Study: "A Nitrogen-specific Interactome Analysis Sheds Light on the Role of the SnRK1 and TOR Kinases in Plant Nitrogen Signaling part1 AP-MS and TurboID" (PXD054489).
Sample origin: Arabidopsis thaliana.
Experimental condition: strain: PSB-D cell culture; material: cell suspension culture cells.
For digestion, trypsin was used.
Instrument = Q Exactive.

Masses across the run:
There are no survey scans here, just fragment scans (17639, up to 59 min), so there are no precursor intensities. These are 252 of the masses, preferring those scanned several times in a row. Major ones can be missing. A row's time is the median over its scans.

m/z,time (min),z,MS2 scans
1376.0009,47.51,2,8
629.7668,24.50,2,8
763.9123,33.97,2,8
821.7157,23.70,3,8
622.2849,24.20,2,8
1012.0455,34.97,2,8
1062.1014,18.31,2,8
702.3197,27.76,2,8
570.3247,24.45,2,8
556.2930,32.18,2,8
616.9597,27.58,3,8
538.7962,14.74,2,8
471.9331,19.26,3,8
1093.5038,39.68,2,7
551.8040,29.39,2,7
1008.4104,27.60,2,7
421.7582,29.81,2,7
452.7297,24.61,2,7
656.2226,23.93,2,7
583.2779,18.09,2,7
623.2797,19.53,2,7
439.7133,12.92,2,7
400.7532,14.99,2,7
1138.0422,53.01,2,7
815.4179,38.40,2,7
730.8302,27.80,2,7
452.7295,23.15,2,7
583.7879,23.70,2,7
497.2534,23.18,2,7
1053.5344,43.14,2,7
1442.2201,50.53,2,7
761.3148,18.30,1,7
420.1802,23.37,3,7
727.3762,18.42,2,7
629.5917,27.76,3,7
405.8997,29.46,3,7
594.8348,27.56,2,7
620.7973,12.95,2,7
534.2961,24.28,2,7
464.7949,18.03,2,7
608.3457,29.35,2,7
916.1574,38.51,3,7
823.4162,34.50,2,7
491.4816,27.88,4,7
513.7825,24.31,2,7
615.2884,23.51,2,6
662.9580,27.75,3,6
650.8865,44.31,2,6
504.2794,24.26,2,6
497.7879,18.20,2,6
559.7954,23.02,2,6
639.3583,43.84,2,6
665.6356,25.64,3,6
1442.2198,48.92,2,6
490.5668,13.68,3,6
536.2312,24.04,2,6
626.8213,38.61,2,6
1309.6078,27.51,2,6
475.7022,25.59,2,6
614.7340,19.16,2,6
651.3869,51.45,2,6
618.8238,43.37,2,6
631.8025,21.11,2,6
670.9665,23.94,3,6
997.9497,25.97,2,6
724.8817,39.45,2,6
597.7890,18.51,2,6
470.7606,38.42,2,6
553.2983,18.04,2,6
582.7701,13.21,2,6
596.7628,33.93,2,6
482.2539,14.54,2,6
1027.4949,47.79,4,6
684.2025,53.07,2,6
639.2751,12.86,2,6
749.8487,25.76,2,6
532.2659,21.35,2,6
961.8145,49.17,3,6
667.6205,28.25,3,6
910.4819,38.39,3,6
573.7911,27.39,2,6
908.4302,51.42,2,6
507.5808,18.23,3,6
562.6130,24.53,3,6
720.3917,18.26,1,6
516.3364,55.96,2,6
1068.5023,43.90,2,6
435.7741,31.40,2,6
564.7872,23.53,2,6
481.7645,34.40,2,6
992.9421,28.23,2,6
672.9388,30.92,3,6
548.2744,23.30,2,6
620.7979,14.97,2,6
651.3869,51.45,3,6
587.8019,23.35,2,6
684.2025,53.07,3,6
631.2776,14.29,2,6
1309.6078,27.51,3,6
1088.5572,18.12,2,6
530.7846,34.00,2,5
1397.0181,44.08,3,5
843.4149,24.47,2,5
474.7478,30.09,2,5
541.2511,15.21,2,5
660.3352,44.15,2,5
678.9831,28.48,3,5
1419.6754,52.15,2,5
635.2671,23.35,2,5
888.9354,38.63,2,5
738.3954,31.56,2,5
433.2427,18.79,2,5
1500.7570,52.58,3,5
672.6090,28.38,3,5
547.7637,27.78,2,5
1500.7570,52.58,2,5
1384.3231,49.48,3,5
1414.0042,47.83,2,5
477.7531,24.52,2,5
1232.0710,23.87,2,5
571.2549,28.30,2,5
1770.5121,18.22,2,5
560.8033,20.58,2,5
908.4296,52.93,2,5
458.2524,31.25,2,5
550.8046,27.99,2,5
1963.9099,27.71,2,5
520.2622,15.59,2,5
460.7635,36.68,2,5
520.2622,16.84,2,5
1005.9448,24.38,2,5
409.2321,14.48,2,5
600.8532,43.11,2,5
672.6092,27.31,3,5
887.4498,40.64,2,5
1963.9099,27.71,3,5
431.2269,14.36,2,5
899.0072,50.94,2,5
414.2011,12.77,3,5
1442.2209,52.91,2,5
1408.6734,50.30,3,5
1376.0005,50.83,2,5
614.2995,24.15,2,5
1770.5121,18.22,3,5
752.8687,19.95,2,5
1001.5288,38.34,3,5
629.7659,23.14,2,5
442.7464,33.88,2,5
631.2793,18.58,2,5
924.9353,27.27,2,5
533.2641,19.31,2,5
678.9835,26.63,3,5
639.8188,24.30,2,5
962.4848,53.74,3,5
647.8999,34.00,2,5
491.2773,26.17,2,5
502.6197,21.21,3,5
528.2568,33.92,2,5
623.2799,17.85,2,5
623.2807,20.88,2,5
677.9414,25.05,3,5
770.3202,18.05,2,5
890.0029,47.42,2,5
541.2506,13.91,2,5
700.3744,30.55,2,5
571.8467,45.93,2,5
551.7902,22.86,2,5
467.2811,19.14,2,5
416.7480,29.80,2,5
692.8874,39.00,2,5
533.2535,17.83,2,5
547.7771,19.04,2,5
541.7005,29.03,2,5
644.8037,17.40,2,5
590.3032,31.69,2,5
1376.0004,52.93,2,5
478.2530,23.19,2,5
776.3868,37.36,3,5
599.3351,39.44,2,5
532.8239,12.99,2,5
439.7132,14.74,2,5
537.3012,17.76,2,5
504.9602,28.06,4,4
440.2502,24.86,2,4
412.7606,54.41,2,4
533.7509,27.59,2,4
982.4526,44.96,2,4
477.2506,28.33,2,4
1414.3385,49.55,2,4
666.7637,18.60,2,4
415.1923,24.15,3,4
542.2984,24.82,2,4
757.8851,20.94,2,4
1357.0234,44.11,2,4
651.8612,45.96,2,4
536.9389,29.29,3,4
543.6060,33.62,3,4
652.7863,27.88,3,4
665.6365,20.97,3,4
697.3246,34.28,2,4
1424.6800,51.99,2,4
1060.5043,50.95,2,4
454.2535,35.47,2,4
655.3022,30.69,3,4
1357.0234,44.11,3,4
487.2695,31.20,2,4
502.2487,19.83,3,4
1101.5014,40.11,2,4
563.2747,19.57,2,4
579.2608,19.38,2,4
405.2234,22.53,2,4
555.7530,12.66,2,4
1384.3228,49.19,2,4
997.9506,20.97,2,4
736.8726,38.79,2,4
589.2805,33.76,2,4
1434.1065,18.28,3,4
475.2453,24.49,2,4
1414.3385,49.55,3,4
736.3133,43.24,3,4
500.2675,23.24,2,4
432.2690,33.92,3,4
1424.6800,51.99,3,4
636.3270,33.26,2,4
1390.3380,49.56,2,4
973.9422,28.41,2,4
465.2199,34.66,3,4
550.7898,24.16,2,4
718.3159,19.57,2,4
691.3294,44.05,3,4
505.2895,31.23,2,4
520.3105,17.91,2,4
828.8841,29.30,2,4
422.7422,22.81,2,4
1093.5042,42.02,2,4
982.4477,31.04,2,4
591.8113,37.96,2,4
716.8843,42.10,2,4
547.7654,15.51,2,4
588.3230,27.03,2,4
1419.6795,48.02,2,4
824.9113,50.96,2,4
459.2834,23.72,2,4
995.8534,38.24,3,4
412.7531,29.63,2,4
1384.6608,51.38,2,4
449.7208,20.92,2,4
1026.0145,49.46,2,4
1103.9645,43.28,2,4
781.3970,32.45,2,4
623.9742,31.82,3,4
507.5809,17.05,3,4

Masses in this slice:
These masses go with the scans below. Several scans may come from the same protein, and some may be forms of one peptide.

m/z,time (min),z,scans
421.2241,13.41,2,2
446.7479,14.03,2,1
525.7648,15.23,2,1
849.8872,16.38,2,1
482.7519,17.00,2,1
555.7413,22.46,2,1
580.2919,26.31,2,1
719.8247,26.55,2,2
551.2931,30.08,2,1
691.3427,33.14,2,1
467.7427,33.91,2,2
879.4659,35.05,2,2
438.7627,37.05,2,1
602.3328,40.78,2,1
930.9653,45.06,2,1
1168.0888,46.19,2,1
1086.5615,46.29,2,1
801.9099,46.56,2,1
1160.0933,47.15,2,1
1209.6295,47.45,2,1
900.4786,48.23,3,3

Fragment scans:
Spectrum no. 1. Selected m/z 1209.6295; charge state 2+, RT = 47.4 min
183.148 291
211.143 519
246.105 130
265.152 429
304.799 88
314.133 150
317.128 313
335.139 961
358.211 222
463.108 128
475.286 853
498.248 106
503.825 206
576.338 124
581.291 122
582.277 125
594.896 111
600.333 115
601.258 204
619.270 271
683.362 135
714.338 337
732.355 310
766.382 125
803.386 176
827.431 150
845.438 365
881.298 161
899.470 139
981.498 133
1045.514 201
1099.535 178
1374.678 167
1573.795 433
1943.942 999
Peak assignments:
int(PL-CO) 183.148
int(PL) 211.143
b3 246.105
y2 265.152
int(DTP) 314.133
int(PLF) 358.211
y4 475.286
int(PVSVD) 498.248
y5 576.338
b6-H2O 601.258
b6 619.270
b7-H2O 714.338
b7 732.355
b8-H2O 827.431
b8 845.438
b10 1045.514
y15 1573.795
b19 1943.942
Interpretation: SGTIMELLAEDGKPVSVDTPLFV, fairly high
Source protein: Biotin carboxyl carrier protein of acetyl-CoA carboxylase 2, chloroplastic (BCCP2, Q9LLC1)

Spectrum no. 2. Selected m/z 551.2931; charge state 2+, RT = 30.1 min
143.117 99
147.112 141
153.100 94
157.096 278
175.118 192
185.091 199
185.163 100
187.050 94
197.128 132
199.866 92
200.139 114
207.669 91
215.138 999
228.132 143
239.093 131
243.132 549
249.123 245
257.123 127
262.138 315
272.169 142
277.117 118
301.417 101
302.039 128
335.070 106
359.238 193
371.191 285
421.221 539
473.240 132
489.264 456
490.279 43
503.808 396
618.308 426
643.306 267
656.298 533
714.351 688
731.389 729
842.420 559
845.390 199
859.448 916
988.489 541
Peak assignments:
y1 147.112
int(NL-CO) 200.139
a2 215.138
int(NL) 228.132
b2 243.132
y2 262.138
b3 371.191
y7-H2O++ 421.221
y4 489.264
y5 618.308
y6 731.389
y7-NH3 842.420
y7 859.448
y8 988.489
Interpretation: LEQLENLDK, high
Source protein: Uncharacterized protein T1G12.19 (T1G12.19, Q9CA03)

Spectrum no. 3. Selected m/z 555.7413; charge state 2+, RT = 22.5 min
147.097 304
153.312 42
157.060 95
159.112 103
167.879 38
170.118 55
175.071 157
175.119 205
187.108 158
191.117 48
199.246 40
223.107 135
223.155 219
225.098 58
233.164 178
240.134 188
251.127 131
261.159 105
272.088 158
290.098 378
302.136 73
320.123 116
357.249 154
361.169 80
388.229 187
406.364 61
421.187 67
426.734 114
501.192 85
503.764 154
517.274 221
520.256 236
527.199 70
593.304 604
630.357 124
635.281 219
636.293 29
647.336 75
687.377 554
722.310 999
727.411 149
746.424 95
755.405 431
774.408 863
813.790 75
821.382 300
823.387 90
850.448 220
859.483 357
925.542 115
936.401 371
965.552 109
Peak assignments:
b2-H2O 157.060
b2 175.071
y1 175.119
b3-H2O 272.088
b3 290.098
int(SDV) 302.136
y3 421.187
y4 520.256
y5 635.281
y6 722.310
y7 821.382
y8 936.401
Interpretation: SSDVSDVMDR, high
Source protein: Uncharacterized protein T1G12.19 (T1G12.19, Q9CA03)

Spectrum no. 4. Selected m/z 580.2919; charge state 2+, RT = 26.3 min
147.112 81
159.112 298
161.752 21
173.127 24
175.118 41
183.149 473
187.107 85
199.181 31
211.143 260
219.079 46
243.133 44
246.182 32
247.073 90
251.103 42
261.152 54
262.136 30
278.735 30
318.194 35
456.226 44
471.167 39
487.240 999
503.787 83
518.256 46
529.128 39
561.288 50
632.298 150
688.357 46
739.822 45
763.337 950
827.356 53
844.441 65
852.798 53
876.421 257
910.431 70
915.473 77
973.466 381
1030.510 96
Peak assignments:
y1 147.112
a2 159.112
int(PI-CO) 183.149
b2 187.107
int(PI) 211.143
y2 262.136
int(PIMN) 456.226
y9++ 487.240
y5 518.256
y6 632.298
y7 763.337
y8 876.421
y9 973.466
Interpretation: SVPIMNANADK, high
Source protein: Uncharacterized protein T1G12.19 (T1G12.19, Q9CA03)

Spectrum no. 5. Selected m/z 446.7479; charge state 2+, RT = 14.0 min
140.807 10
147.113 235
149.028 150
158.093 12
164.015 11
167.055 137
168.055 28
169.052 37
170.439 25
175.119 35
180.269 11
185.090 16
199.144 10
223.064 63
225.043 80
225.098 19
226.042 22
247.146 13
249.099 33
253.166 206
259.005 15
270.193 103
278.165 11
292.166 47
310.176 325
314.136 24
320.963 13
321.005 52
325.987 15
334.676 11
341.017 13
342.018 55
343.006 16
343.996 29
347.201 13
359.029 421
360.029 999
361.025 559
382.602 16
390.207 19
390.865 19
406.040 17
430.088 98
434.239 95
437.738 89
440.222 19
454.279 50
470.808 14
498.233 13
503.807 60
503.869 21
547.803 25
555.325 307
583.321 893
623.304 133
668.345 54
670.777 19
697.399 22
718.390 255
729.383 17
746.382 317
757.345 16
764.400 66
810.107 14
Peak assignments:
y1 147.113
b2-NH3 253.166
b2 270.193
b5++ 292.166
y2 310.176
int(PSE) 314.136
y6++ 390.207
precursor-H2O++ 437.738
b4 454.279
a5 555.325
b5 583.321
y5 623.304
a6 718.390
b6 746.382
Interpretation: LRPSEYK, fairly high
Source protein: Large ribosomal subunit protein eL34z (RPL34A, Q42351)

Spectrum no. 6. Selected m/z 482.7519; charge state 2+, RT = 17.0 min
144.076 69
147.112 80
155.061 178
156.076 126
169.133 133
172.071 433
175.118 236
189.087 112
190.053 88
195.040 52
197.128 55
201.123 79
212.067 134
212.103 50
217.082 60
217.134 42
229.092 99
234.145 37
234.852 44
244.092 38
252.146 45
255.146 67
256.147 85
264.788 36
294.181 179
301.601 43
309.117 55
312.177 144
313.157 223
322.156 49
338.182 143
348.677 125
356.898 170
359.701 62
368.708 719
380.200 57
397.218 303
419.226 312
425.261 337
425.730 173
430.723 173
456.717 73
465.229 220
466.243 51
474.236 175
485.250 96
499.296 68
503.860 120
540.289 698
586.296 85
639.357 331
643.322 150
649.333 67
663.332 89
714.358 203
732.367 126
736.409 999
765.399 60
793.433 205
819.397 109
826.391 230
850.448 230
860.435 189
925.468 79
Peak assignments:
a2 144.076
int(PV-CO) 169.133
b2 172.071
y1 175.118
int(PV) 197.128
b3-NH3 212.067
int(GGP) 212.103
b3 229.092
b4-NH3 309.117
y2 312.177
y6-H2O++ 359.701
y6++ 368.708
y7++ 397.218
y3 425.261
y8++ 425.730
precursor-NH3++ 474.236
y4 540.289
y5 639.357
y6 736.409
y7 793.433
y8 850.448
Interpretation: NGGPVDIHR, high
Source protein: Sucrose-phosphate synthase 1 (SPS1, Q94BT0) (or a close relative)

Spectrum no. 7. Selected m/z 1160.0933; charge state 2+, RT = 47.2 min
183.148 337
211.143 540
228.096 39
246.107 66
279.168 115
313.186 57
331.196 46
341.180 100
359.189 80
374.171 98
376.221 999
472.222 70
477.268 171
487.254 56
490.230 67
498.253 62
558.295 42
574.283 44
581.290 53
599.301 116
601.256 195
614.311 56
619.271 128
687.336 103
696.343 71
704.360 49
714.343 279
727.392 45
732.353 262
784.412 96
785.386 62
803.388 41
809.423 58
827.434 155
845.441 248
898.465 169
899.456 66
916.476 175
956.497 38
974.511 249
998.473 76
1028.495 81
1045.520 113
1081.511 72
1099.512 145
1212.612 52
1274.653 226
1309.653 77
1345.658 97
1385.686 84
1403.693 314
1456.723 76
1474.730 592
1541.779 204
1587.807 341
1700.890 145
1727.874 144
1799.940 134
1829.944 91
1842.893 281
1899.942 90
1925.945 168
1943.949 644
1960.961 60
Compared with scan 1, this peptide measures about 99.07 Da lighter. Recurring here: scan 1's b3, b6, b7, b8, b10 and b19. Shifted by that mass: that scan's y4 to 376.221 (y3 here), y5 to 477.268 (y4 here), y15 to 1474.730 (y14 here).
Peak assignments:
int(PL-CO) 183.148
int(PL) 211.143
b3-H2O 228.096
b3 246.107
y2 279.168
a4 331.196
b4-H2O 341.180
b4 359.189
int(IME) 374.171
y3 376.221
b5-H2O 472.222
y4 477.268
int(IMEL) 487.254
b5 490.230
int(PVSVD) 498.253
y5-H2O 574.283
int(PVSVDT) 599.301
b6-H2O 601.256
b6 619.271
a7 704.360
b7-H2O 714.343
b7 732.353
b8-H2O 827.434
b8 845.441
b9-H2O 898.465
b9 916.476
y9-H2O 956.497
y9 974.511
b10 1045.520
y12 1274.653
b13 1345.658
y13-H2O 1385.686
y13 1403.693
y14-H2O 1456.723
y14 1474.730
b15 1541.779
y15 1587.807
y16 1700.890
b17 1727.874
y17 1829.944
b18 1842.893
b19-H2O 1925.945
b19 1943.949
y18 1960.961
Interpretation: SGTIMELLAEDGKPVSVDTPLF, high
Source protein: Biotin carboxyl carrier protein of acetyl-CoA carboxylase 2, chloroplastic (BCCP2, Q9LLC1)

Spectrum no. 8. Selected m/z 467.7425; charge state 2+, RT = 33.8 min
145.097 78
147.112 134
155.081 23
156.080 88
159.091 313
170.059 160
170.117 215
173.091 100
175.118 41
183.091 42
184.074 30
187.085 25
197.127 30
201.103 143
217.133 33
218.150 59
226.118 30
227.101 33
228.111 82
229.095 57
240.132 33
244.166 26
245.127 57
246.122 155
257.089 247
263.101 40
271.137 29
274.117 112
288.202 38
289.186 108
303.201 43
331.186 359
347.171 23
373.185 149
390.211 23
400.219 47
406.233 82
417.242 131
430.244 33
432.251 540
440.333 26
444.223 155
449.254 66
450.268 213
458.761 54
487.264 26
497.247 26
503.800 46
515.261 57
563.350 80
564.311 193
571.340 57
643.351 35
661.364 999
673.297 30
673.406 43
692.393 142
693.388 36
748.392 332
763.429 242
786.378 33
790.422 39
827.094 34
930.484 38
Peak assignments:
y1 147.112
imm W 159.091
int(PF-CO) 217.133
y2 218.150
int(PF) 245.127
a2 246.122
int(QAA) 271.137
b2 274.117
y3 289.186
y6++ 331.186
int(FQA) 347.171
int(PFQ) 373.185
y4-NH3 400.219
y4 417.242
int(PFQA) 444.223
int(PFQAA) 515.261
y5 564.311
y6 661.364
y7 748.392
Interpretation: WSPFQAAK, high
Source protein: Dual specificity protein kinase YAK1 homolog (YAK1, Q8RWH3)

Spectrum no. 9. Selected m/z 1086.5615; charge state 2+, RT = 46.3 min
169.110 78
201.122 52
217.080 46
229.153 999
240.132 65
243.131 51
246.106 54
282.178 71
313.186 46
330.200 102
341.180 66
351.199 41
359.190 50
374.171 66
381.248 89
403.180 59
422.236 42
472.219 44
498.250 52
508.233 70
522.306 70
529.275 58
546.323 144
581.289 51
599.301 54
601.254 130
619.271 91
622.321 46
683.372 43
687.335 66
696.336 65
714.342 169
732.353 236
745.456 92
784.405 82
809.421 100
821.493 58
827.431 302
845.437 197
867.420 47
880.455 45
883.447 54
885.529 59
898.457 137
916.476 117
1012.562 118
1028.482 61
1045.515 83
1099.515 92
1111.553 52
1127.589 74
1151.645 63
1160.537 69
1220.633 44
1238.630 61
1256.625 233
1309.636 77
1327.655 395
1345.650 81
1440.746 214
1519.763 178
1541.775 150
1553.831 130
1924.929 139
Compared with scan 7, this peptide measures about 147.06 Da lighter. Shared peaks include scan 7's b4, b6, b7, b8, b9, b10, b13 and b15. Shifted by that mass: scan 7's y3 to 229.153 (y2 here), y4 to 330.200 (y3 here), y12 to 1127.589 (y11 here), y13 to 1256.625 (y12 here), y14 to 1327.655 (y13 here).
Peak assignments:
int(DT) 217.080
y2 229.153
int(EL) 243.131
b3 246.106
y3 330.200
b4-H2O 341.180
b4 359.190
int(IME) 374.171
int(SVDT) 403.180
b5-H2O 472.219
int(PVSVD) 498.250
int(PVSVDT) 599.301
b6-H2O 601.254
b6 619.271
b7-H2O 714.342
b7 732.353
b8-H2O 827.431
b8 845.437
b9-H2O 898.457
b9 916.476
y10 1012.562
b10 1045.515
y11 1127.589
b11 1160.537
y12 1256.625
y13 1327.655
b13 1345.650
y14 1440.746
b15 1541.775
y15 1553.831
Interpretation: SGTIMELLAEDGKPVSVDTPL, high
Source protein: Biotin carboxyl carrier protein of acetyl-CoA carboxylase 2, chloroplastic (BCCP2, Q9LLC1)

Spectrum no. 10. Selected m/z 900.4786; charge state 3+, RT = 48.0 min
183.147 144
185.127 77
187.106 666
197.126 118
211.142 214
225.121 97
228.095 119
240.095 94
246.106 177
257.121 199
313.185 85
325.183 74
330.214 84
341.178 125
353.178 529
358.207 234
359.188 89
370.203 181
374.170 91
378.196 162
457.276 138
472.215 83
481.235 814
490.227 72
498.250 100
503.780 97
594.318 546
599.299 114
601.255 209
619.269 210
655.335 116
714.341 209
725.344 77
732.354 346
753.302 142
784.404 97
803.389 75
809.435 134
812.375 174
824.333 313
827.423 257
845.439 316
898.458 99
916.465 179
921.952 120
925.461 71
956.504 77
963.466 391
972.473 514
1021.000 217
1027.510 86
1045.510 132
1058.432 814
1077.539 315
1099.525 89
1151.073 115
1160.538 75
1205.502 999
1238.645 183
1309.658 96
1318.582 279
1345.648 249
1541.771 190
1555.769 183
Compared with scan 1, the neutral mass is about 281.17 Da heavier. Recurring here: that scan's b3, b6, b7, b8 and b10.
Peak assignments:
int(PL-CO) 183.147
int(LA) 185.127
y2 187.106
int(PV) 197.126
int(PL) 211.142
b3-H2O 228.095
b3 246.106
b4-H2O 341.178
int(PLF) 358.207
b4 359.188
int(IME) 374.170
int(PLFV) 457.276
b5-H2O 472.215
b5 490.227
int(PVSVD) 498.250
int(PVSVDT) 599.299
b6-H2O 601.255
b6 619.269
b7-H2O 714.341
b7 732.354
b8-H2O 827.423
b8 845.439
b9-H2O 898.458
b9 916.465
b18++ 921.952
b19-H2O++ 963.466
b19++ 972.473
b20++ 1021.000
b10-H2O 1027.510
b10 1045.510
b21++ 1077.539
b22++ 1151.073
b11 1160.538
b13 1345.648
b15 1541.771
Interpretation: SGTIMELLAEDGKPVSVDTPLFVIAP, high
Source protein: Biotin carboxyl carrier protein of acetyl-CoA carboxylase 2, chloroplastic (BCCP2, Q9LLC1)

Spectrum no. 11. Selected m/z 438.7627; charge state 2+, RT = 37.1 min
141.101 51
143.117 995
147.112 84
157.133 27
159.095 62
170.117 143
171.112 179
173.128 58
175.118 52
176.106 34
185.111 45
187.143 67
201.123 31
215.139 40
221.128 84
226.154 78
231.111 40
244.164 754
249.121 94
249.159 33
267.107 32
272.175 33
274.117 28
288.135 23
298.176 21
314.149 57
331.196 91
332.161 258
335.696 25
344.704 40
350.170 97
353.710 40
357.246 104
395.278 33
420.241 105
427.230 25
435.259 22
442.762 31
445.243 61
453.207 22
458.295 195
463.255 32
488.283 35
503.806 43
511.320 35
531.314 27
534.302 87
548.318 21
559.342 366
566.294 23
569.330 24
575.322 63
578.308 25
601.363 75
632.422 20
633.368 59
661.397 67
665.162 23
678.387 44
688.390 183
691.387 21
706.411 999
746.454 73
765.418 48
Peak assignments:
a2 143.117
y1 147.112
b2 171.112
int(TL-CO) 187.143
int(TL) 215.139
int(FT-CO) 221.128
y2-H2O 226.154
int(FT-H2O) 231.111
y2 244.164
int(FT) 249.121
int(FTT-H2O) 332.161
y6-H2O++ 344.704
int(FTT) 350.170
y6++ 353.710
y3 357.246
y4 458.295
int(IFTT) 463.255
y5 559.342
y6 706.411
Interpretation: GIFTTLPK, high
Source protein: Aconitate hydratase 3, mitochondrial (ACO3, Q9SIB9)

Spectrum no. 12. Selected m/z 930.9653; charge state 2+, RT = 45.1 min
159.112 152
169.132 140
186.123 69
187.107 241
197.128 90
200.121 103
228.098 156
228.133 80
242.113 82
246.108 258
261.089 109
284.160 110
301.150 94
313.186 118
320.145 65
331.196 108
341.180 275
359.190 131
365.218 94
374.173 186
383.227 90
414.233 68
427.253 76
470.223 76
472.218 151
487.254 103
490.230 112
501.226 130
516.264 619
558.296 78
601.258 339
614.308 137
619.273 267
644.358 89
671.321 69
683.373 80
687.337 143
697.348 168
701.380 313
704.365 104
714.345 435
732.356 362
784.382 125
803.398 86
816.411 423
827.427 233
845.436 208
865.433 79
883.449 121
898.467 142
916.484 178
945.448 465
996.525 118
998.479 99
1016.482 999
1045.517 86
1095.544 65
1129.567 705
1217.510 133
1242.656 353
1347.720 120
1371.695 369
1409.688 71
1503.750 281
Against scan 9, this peptide measures about 311.19 Da lighter. Recurring here: that scan's b3, b4, b6, b7, b8, b9 and b10. Shifted by that mass: that scan's y10 to 701.380 (y7 here), y11 to 816.411 (y8 here), y12 to 945.448 (y9 here), y13 to 1016.482 (y10 here), y14 to 1129.567 (y11 here).
Peak assignments:
int(VS-CO) 159.112
int(PV-CO) 169.132
int(GK) 186.123
int(VS) 187.107
int(PV) 197.128
b3-H2O 228.098
b3 246.108
int(ME) 261.089
int(PVS) 284.160
int(DGK) 301.150
y3 320.145
a4 331.196
b4-H2O 341.180
b4 359.190
int(IME) 374.173
int(PVSV) 383.227
int(ELLA) 427.253
b5-H2O 472.218
int(IMEL) 487.254
b5 490.230
y5 516.264
b6-H2O 601.258
b6 619.273
y6 644.358
y7-H2O 683.373
y7 701.380
a7 704.365
b7-H2O 714.345
b7 732.356
y8 816.411
b8-H2O 827.427
b8 845.436
b9-H2O 898.467
b9 916.484
y9 945.448
y10-H2O 998.479
y10 1016.482
b10 1045.517
y11 1129.567
y12 1242.656
y13 1371.695
Interpretation: SGTIMELLAEDGKPVSVD, high
Source protein: Biotin carboxyl carrier protein of acetyl-CoA carboxylase 2, chloroplastic (BCCP2, Q9LLC1)

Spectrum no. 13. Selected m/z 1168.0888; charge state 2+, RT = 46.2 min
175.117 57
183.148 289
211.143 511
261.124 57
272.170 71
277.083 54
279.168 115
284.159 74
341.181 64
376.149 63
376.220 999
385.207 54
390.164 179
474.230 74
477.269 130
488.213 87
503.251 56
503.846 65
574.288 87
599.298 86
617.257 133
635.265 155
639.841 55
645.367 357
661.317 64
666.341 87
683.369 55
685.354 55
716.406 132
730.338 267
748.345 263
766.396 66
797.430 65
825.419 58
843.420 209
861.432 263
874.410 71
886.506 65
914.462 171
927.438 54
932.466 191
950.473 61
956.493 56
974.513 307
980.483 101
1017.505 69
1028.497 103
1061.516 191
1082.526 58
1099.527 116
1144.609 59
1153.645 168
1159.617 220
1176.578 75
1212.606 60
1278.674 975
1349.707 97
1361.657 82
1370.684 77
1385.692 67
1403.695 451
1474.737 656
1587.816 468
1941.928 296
Relative to scan 7, the neutral mass is about 15.99 Da heavier. The peaks in common include that scan's y2, y3, y4, y9, y13, y14 and y15. Moved by the same mass: that scan's b6 to 635.265, b7 to 748.345, b8 to 861.432, b9 to 932.466, b10 to 1061.516.
Peak assignments:
int(PL-CO) 183.148
int(PL) 211.143
int(IM[+15.9949]) 261.124
int(M[+15.9949]E) 277.083
y2 279.168
int(PVS) 284.159
b4-H2O 341.181
y3 376.220
int(IM[+15.9949]E) 390.164
y4 477.269
b5-H2O 488.213
int(IM[+15.9949]EL) 503.251
y5-H2O 574.288
int(PVSVDT) 599.298
b6-H2O 617.257
b6 635.265
b7-H2O 730.338
b7 748.345
b8-CH4SO 797.430
b8-H2O 843.420
b8 861.432
b9-H2O 914.462
b9 932.466
y9-H2O 956.493
y9 974.513
b19++ 980.483
b10 1061.516
y11 1159.617
b13 1361.657
y13-H2O 1385.692
y13 1403.695
y14 1474.737
y15 1587.816
b19-H2O 1941.928
Interpretation: SGTIM[+15.9949]ELLAEDGKPVSVDTPLF, fairly high
Source protein: Biotin carboxyl carrier protein of acetyl-CoA carboxylase 2, chloroplastic (BCCP2, Q9LLC1)

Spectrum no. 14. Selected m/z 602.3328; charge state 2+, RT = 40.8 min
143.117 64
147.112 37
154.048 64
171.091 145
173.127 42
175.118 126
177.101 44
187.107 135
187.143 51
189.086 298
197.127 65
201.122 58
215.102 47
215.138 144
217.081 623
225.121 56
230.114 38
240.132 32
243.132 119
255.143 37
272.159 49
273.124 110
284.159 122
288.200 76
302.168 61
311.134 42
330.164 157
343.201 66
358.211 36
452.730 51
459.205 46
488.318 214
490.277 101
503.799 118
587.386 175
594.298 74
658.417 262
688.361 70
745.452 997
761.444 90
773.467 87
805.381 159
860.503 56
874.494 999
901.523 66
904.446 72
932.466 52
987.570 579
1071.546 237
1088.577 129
Peak assignments:
int(SL-CO) 173.127
y1 175.118
int(VS) 187.107
a2 189.086
int(SL) 201.122
int(EI-CO) 215.138
b2 217.081
int(EI-H2O) 225.121
int(EI) 243.132
y2 288.200
a3 302.168
b3 330.164
b4 459.205
y4 488.318
y5 587.386
y6 658.417
y7 745.452
y8 874.494
y9 987.570
Interpretation: SEIESAVSLLR, high
Source protein: 2-hydroxyacyl-CoA lyase (HACL, Q9LF46)

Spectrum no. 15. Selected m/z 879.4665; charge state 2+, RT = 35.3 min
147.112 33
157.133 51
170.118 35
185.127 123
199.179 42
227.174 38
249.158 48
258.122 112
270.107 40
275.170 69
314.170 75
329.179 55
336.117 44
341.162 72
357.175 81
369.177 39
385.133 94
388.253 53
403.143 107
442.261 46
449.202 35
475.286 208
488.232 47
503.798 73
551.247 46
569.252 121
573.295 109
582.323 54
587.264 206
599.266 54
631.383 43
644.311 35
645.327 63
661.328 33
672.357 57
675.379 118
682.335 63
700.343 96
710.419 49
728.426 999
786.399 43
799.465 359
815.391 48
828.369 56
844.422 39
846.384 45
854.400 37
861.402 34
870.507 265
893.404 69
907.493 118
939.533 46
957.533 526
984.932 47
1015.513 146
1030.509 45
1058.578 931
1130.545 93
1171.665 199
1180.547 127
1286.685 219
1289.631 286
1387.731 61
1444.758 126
Peak assignments:
y1 147.112
a2 157.133
b2 185.127
y2 275.170
b3 314.170
int(SLQ) 329.179
y3 388.253
int(EGTD) 403.143
y4 475.286
b6-H2O 569.252
int(PGVSLQ) 582.323
b6 587.264
a7 672.357
b7-H2O 682.335
b7 700.343
y7-H2O 710.419
y7 728.426
y8 799.465
y9 870.507
y10 957.533
b11 1030.509
y11 1058.578
y12 1171.665
y13 1286.685
y14 1387.731
y15 1444.758
Interpretation: LAEGTDITSAAPGVSLQK, high
Source protein: Peroxiredoxin-2F, mitochondrial (PRXIIF, Q9M7T0)

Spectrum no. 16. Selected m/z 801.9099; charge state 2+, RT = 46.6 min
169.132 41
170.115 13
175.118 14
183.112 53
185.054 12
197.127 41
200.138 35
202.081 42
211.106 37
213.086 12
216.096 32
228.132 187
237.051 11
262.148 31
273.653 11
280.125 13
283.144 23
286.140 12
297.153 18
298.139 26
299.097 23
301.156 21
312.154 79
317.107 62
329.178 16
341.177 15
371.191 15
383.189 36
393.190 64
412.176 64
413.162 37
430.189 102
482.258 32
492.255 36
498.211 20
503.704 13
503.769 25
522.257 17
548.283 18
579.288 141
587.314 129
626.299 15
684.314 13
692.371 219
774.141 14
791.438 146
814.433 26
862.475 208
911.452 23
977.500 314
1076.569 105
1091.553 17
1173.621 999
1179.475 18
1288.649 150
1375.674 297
Peak assignments:
int(PV-CO) 169.132
y1 175.118
int(PV) 197.127
a2 200.138
int(NS) 202.081
b2-NH3 211.106
int(DP) 213.086
b2 228.132
y2 262.148
int(VDA) 286.140
b3-H2O 297.153
b3-NH3 298.139
int(NSD-H2O) 299.097
int(DPV) 312.154
int(NSD) 317.107
int(PVDA) 383.189
y3 393.190
b4-H2O 412.176
b4-NH3 413.162
b4 430.189
int(PVDAV) 482.258
y4 492.255
y5 579.288
y11++ 587.314
y6 692.371
y7 791.438
y8 862.475
y9 977.500
y10 1076.569
y11 1173.621
y12 1288.649
y13 1375.674
Interpretation: INSDPVDAVLSVMSR, high
Source protein: Uncharacterized protein T1G12.19 (T1G12.19, Q9CA03)

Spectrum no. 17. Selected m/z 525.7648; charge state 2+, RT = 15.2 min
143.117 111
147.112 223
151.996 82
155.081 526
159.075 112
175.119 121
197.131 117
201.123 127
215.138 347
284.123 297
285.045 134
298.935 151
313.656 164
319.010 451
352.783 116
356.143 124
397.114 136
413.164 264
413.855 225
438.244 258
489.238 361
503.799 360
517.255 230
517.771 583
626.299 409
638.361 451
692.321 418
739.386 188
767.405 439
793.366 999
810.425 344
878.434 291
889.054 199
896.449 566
Peak assignments:
y1 147.112
b2 155.081
b3 284.123
int(PEE) 356.143
b4 413.164
y4 438.244
precursor-NH3++ 517.255
y6 638.361
y7 767.405
y8-H2O 878.434
y8 896.449
Interpretation: GPEEISGPHK, high
Source protein: 2-hydroxyacyl-CoA lyase (HACL, Q9LF46)

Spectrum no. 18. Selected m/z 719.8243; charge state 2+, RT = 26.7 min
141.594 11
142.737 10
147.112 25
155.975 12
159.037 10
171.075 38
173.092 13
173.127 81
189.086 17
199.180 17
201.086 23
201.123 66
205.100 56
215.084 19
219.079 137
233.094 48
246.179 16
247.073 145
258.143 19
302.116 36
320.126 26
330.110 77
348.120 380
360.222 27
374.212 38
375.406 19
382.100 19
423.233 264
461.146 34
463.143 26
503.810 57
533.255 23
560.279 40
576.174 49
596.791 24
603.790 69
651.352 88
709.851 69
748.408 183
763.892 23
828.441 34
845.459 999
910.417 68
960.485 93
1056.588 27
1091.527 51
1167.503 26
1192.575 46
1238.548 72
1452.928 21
Peak assignments:
y1 147.112
int(MT-CO) 205.100
int(MT-H2O) 215.084
a2 219.079
int(MT) 233.094
y2 246.179
b2 247.073
a3 320.126
b3-H2O 330.110
b3 348.120
y3 360.222
y8++ 423.233
b4-H2O 461.146
b5-H2O 576.174
y11++ 596.791
y6 651.352
y7 748.408
y8-NH3 828.441
y8 845.459
y9 960.485
y10 1091.527
y11 1192.575
Interpretation: DMTMDPPGPHNVK, high
Source protein: Aconitate hydratase 3, mitochondrial (ACO3, Q9SIB9)

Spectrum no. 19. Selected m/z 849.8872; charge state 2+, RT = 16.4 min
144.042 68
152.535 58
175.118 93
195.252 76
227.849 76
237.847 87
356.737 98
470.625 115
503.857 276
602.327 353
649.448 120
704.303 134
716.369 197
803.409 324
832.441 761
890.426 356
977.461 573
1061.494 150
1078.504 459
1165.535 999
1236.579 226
Peak assignments:
y1 175.118
y5 602.327
b7-H2O 704.303
y6 716.369
y7 803.409
y8 890.426
y9 977.461
y10-NH3 1061.494
y10 1078.504
y11 1165.535
y12 1236.579
Interpretation: FNSNASTSSSNPTTQR, high
Source protein: Dual specificity protein kinase YAK1 homolog (YAK1, Q8RWH3)

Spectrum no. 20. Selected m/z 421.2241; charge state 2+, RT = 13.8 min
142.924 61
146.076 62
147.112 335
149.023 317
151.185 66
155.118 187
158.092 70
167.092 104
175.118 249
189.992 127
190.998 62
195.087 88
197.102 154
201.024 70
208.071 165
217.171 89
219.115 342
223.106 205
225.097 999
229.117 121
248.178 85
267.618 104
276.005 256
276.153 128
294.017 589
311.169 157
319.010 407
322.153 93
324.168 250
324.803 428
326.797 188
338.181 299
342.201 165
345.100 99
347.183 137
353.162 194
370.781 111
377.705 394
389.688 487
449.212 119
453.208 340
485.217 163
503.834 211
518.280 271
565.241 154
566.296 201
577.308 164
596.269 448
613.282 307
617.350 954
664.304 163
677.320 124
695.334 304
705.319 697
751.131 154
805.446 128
Peak assignments:
y1 147.112
a2 197.102
b2 225.097
y2 276.153
b3 324.168
int(VEL) 342.201
y6++ 377.705
b4 453.208
y4 518.280
b5 566.296
y5 617.350
b6-H2O 677.320
b6 695.334
Interpretation: SHVELEK, high
Source protein: PX domain-containing protein EREL1 (EREL1, F4JTJ2)

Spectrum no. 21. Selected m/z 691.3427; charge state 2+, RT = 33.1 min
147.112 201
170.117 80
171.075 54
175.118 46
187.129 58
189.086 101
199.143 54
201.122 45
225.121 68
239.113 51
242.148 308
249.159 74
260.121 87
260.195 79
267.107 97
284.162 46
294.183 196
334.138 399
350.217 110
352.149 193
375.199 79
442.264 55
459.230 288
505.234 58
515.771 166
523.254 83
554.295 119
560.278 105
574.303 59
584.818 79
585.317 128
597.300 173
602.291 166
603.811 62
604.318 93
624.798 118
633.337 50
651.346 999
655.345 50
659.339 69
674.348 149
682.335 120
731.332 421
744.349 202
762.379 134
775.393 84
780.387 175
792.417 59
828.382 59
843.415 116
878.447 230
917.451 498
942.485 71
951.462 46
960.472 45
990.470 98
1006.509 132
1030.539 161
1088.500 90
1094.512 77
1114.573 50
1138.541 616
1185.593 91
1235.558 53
Peak assignments:
y1 147.112
b2-H2O 171.075
b2 189.086
int(HE-CO) 239.113
int(HE) 267.107
y2 294.183
b3-H2O 334.138
b3 352.149
y7++ 459.230
y8++ 515.771
y4 554.295
y9++ 597.300
b5 602.291
y5 651.346
precursor-H2O++ 682.335
b6 731.332
y6-H2O 762.379
y6 780.387
b7 828.382
y7 917.451
y8 1030.539
b9 1088.500
b10 1235.558
Interpretation: STYIHEPPYFK, high
Source protein: Aconitate hydratase 3, mitochondrial (ACO3, Q9SIB9) (or a close relative)

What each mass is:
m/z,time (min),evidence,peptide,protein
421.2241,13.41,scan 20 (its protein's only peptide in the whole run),SHVELEK,EREL1 (rests on one peptide)
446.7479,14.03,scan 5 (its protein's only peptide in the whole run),LRPSEYK,RPL34A (rests on one peptide)
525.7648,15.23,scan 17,GPEEISGPHK,HACL
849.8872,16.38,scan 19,FNSNASTSSSNPTTQR,YAK1
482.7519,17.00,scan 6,NGGPVDIHR,SPS1 (or a close relative)
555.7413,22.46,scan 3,SSDVSDVMDR,T1G12.19
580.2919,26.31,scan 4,SVPIMNANADK,T1G12.19
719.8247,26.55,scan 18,DMTMDPPGPHNVK,ACO3
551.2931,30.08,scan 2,LEQLENLDK,T1G12.19
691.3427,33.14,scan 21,STYIHEPPYFK,ACO3 (or a close relative)
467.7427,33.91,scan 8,WSPFQAAK,YAK1
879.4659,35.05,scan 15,LAEGTDITSAAPGVSLQK,PRXIIF
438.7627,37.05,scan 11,GIFTTLPK,ACO3
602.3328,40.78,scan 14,SEIESAVSLLR,HACL
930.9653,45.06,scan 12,SGTIMELLAEDGKPVSVD,BCCP2
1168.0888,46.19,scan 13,SGTIM[+15.9949]ELLAEDGKPVSVDTPLF,BCCP2
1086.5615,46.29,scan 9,SGTIMELLAEDGKPVSVDTPL,BCCP2
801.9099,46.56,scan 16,INSDPVDAVLSVMSR,T1G12.19
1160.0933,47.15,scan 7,SGTIMELLAEDGKPVSVDTPLF,BCCP2
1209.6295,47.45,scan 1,SGTIMELLAEDGKPVSVDTPLFV,BCCP2
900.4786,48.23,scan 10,SGTIMELLAEDGKPVSVDTPLFVIAP,BCCP2

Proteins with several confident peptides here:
- Scans 1, 7, 9, 10, 12 and 13: 5 peptides of Biotin carboxyl carrier protein of acetyl-CoA carboxylase 2, chloroplastic (BCCP2, Q9LLC1). These scans cover residues 230-255 of its 255 residues.
- Scans 2, 3, 4 and 16: 4 peptides of Uncharacterized protein T1G12.19 (T1G12.19, Q9CA03). These scans cover residues 544-552, 704-714, 744-758 and 874-883 of its 963 residues.
- Scans 8 and 19: 2 peptides of Dual specificity protein kinase YAK1 homolog (YAK1, Q8RWH3). These scans cover residues 453-460 and 817-832 of its 956 residues.
- Scans 11, 18 and 21: 3 peptides of Aconitate hydratase 3, mitochondrial (ACO3, Q9SIB9). These scans cover residues 101-108 and 736-759 of its 990 residues. 1 of the peptides could also come from a close relative.
- Scans 14 and 17: 2 peptides of 2-hydroxyacyl-CoA lyase (HACL, Q9LF46). These scans cover residues 204-214 and 494-503 of its 572 residues.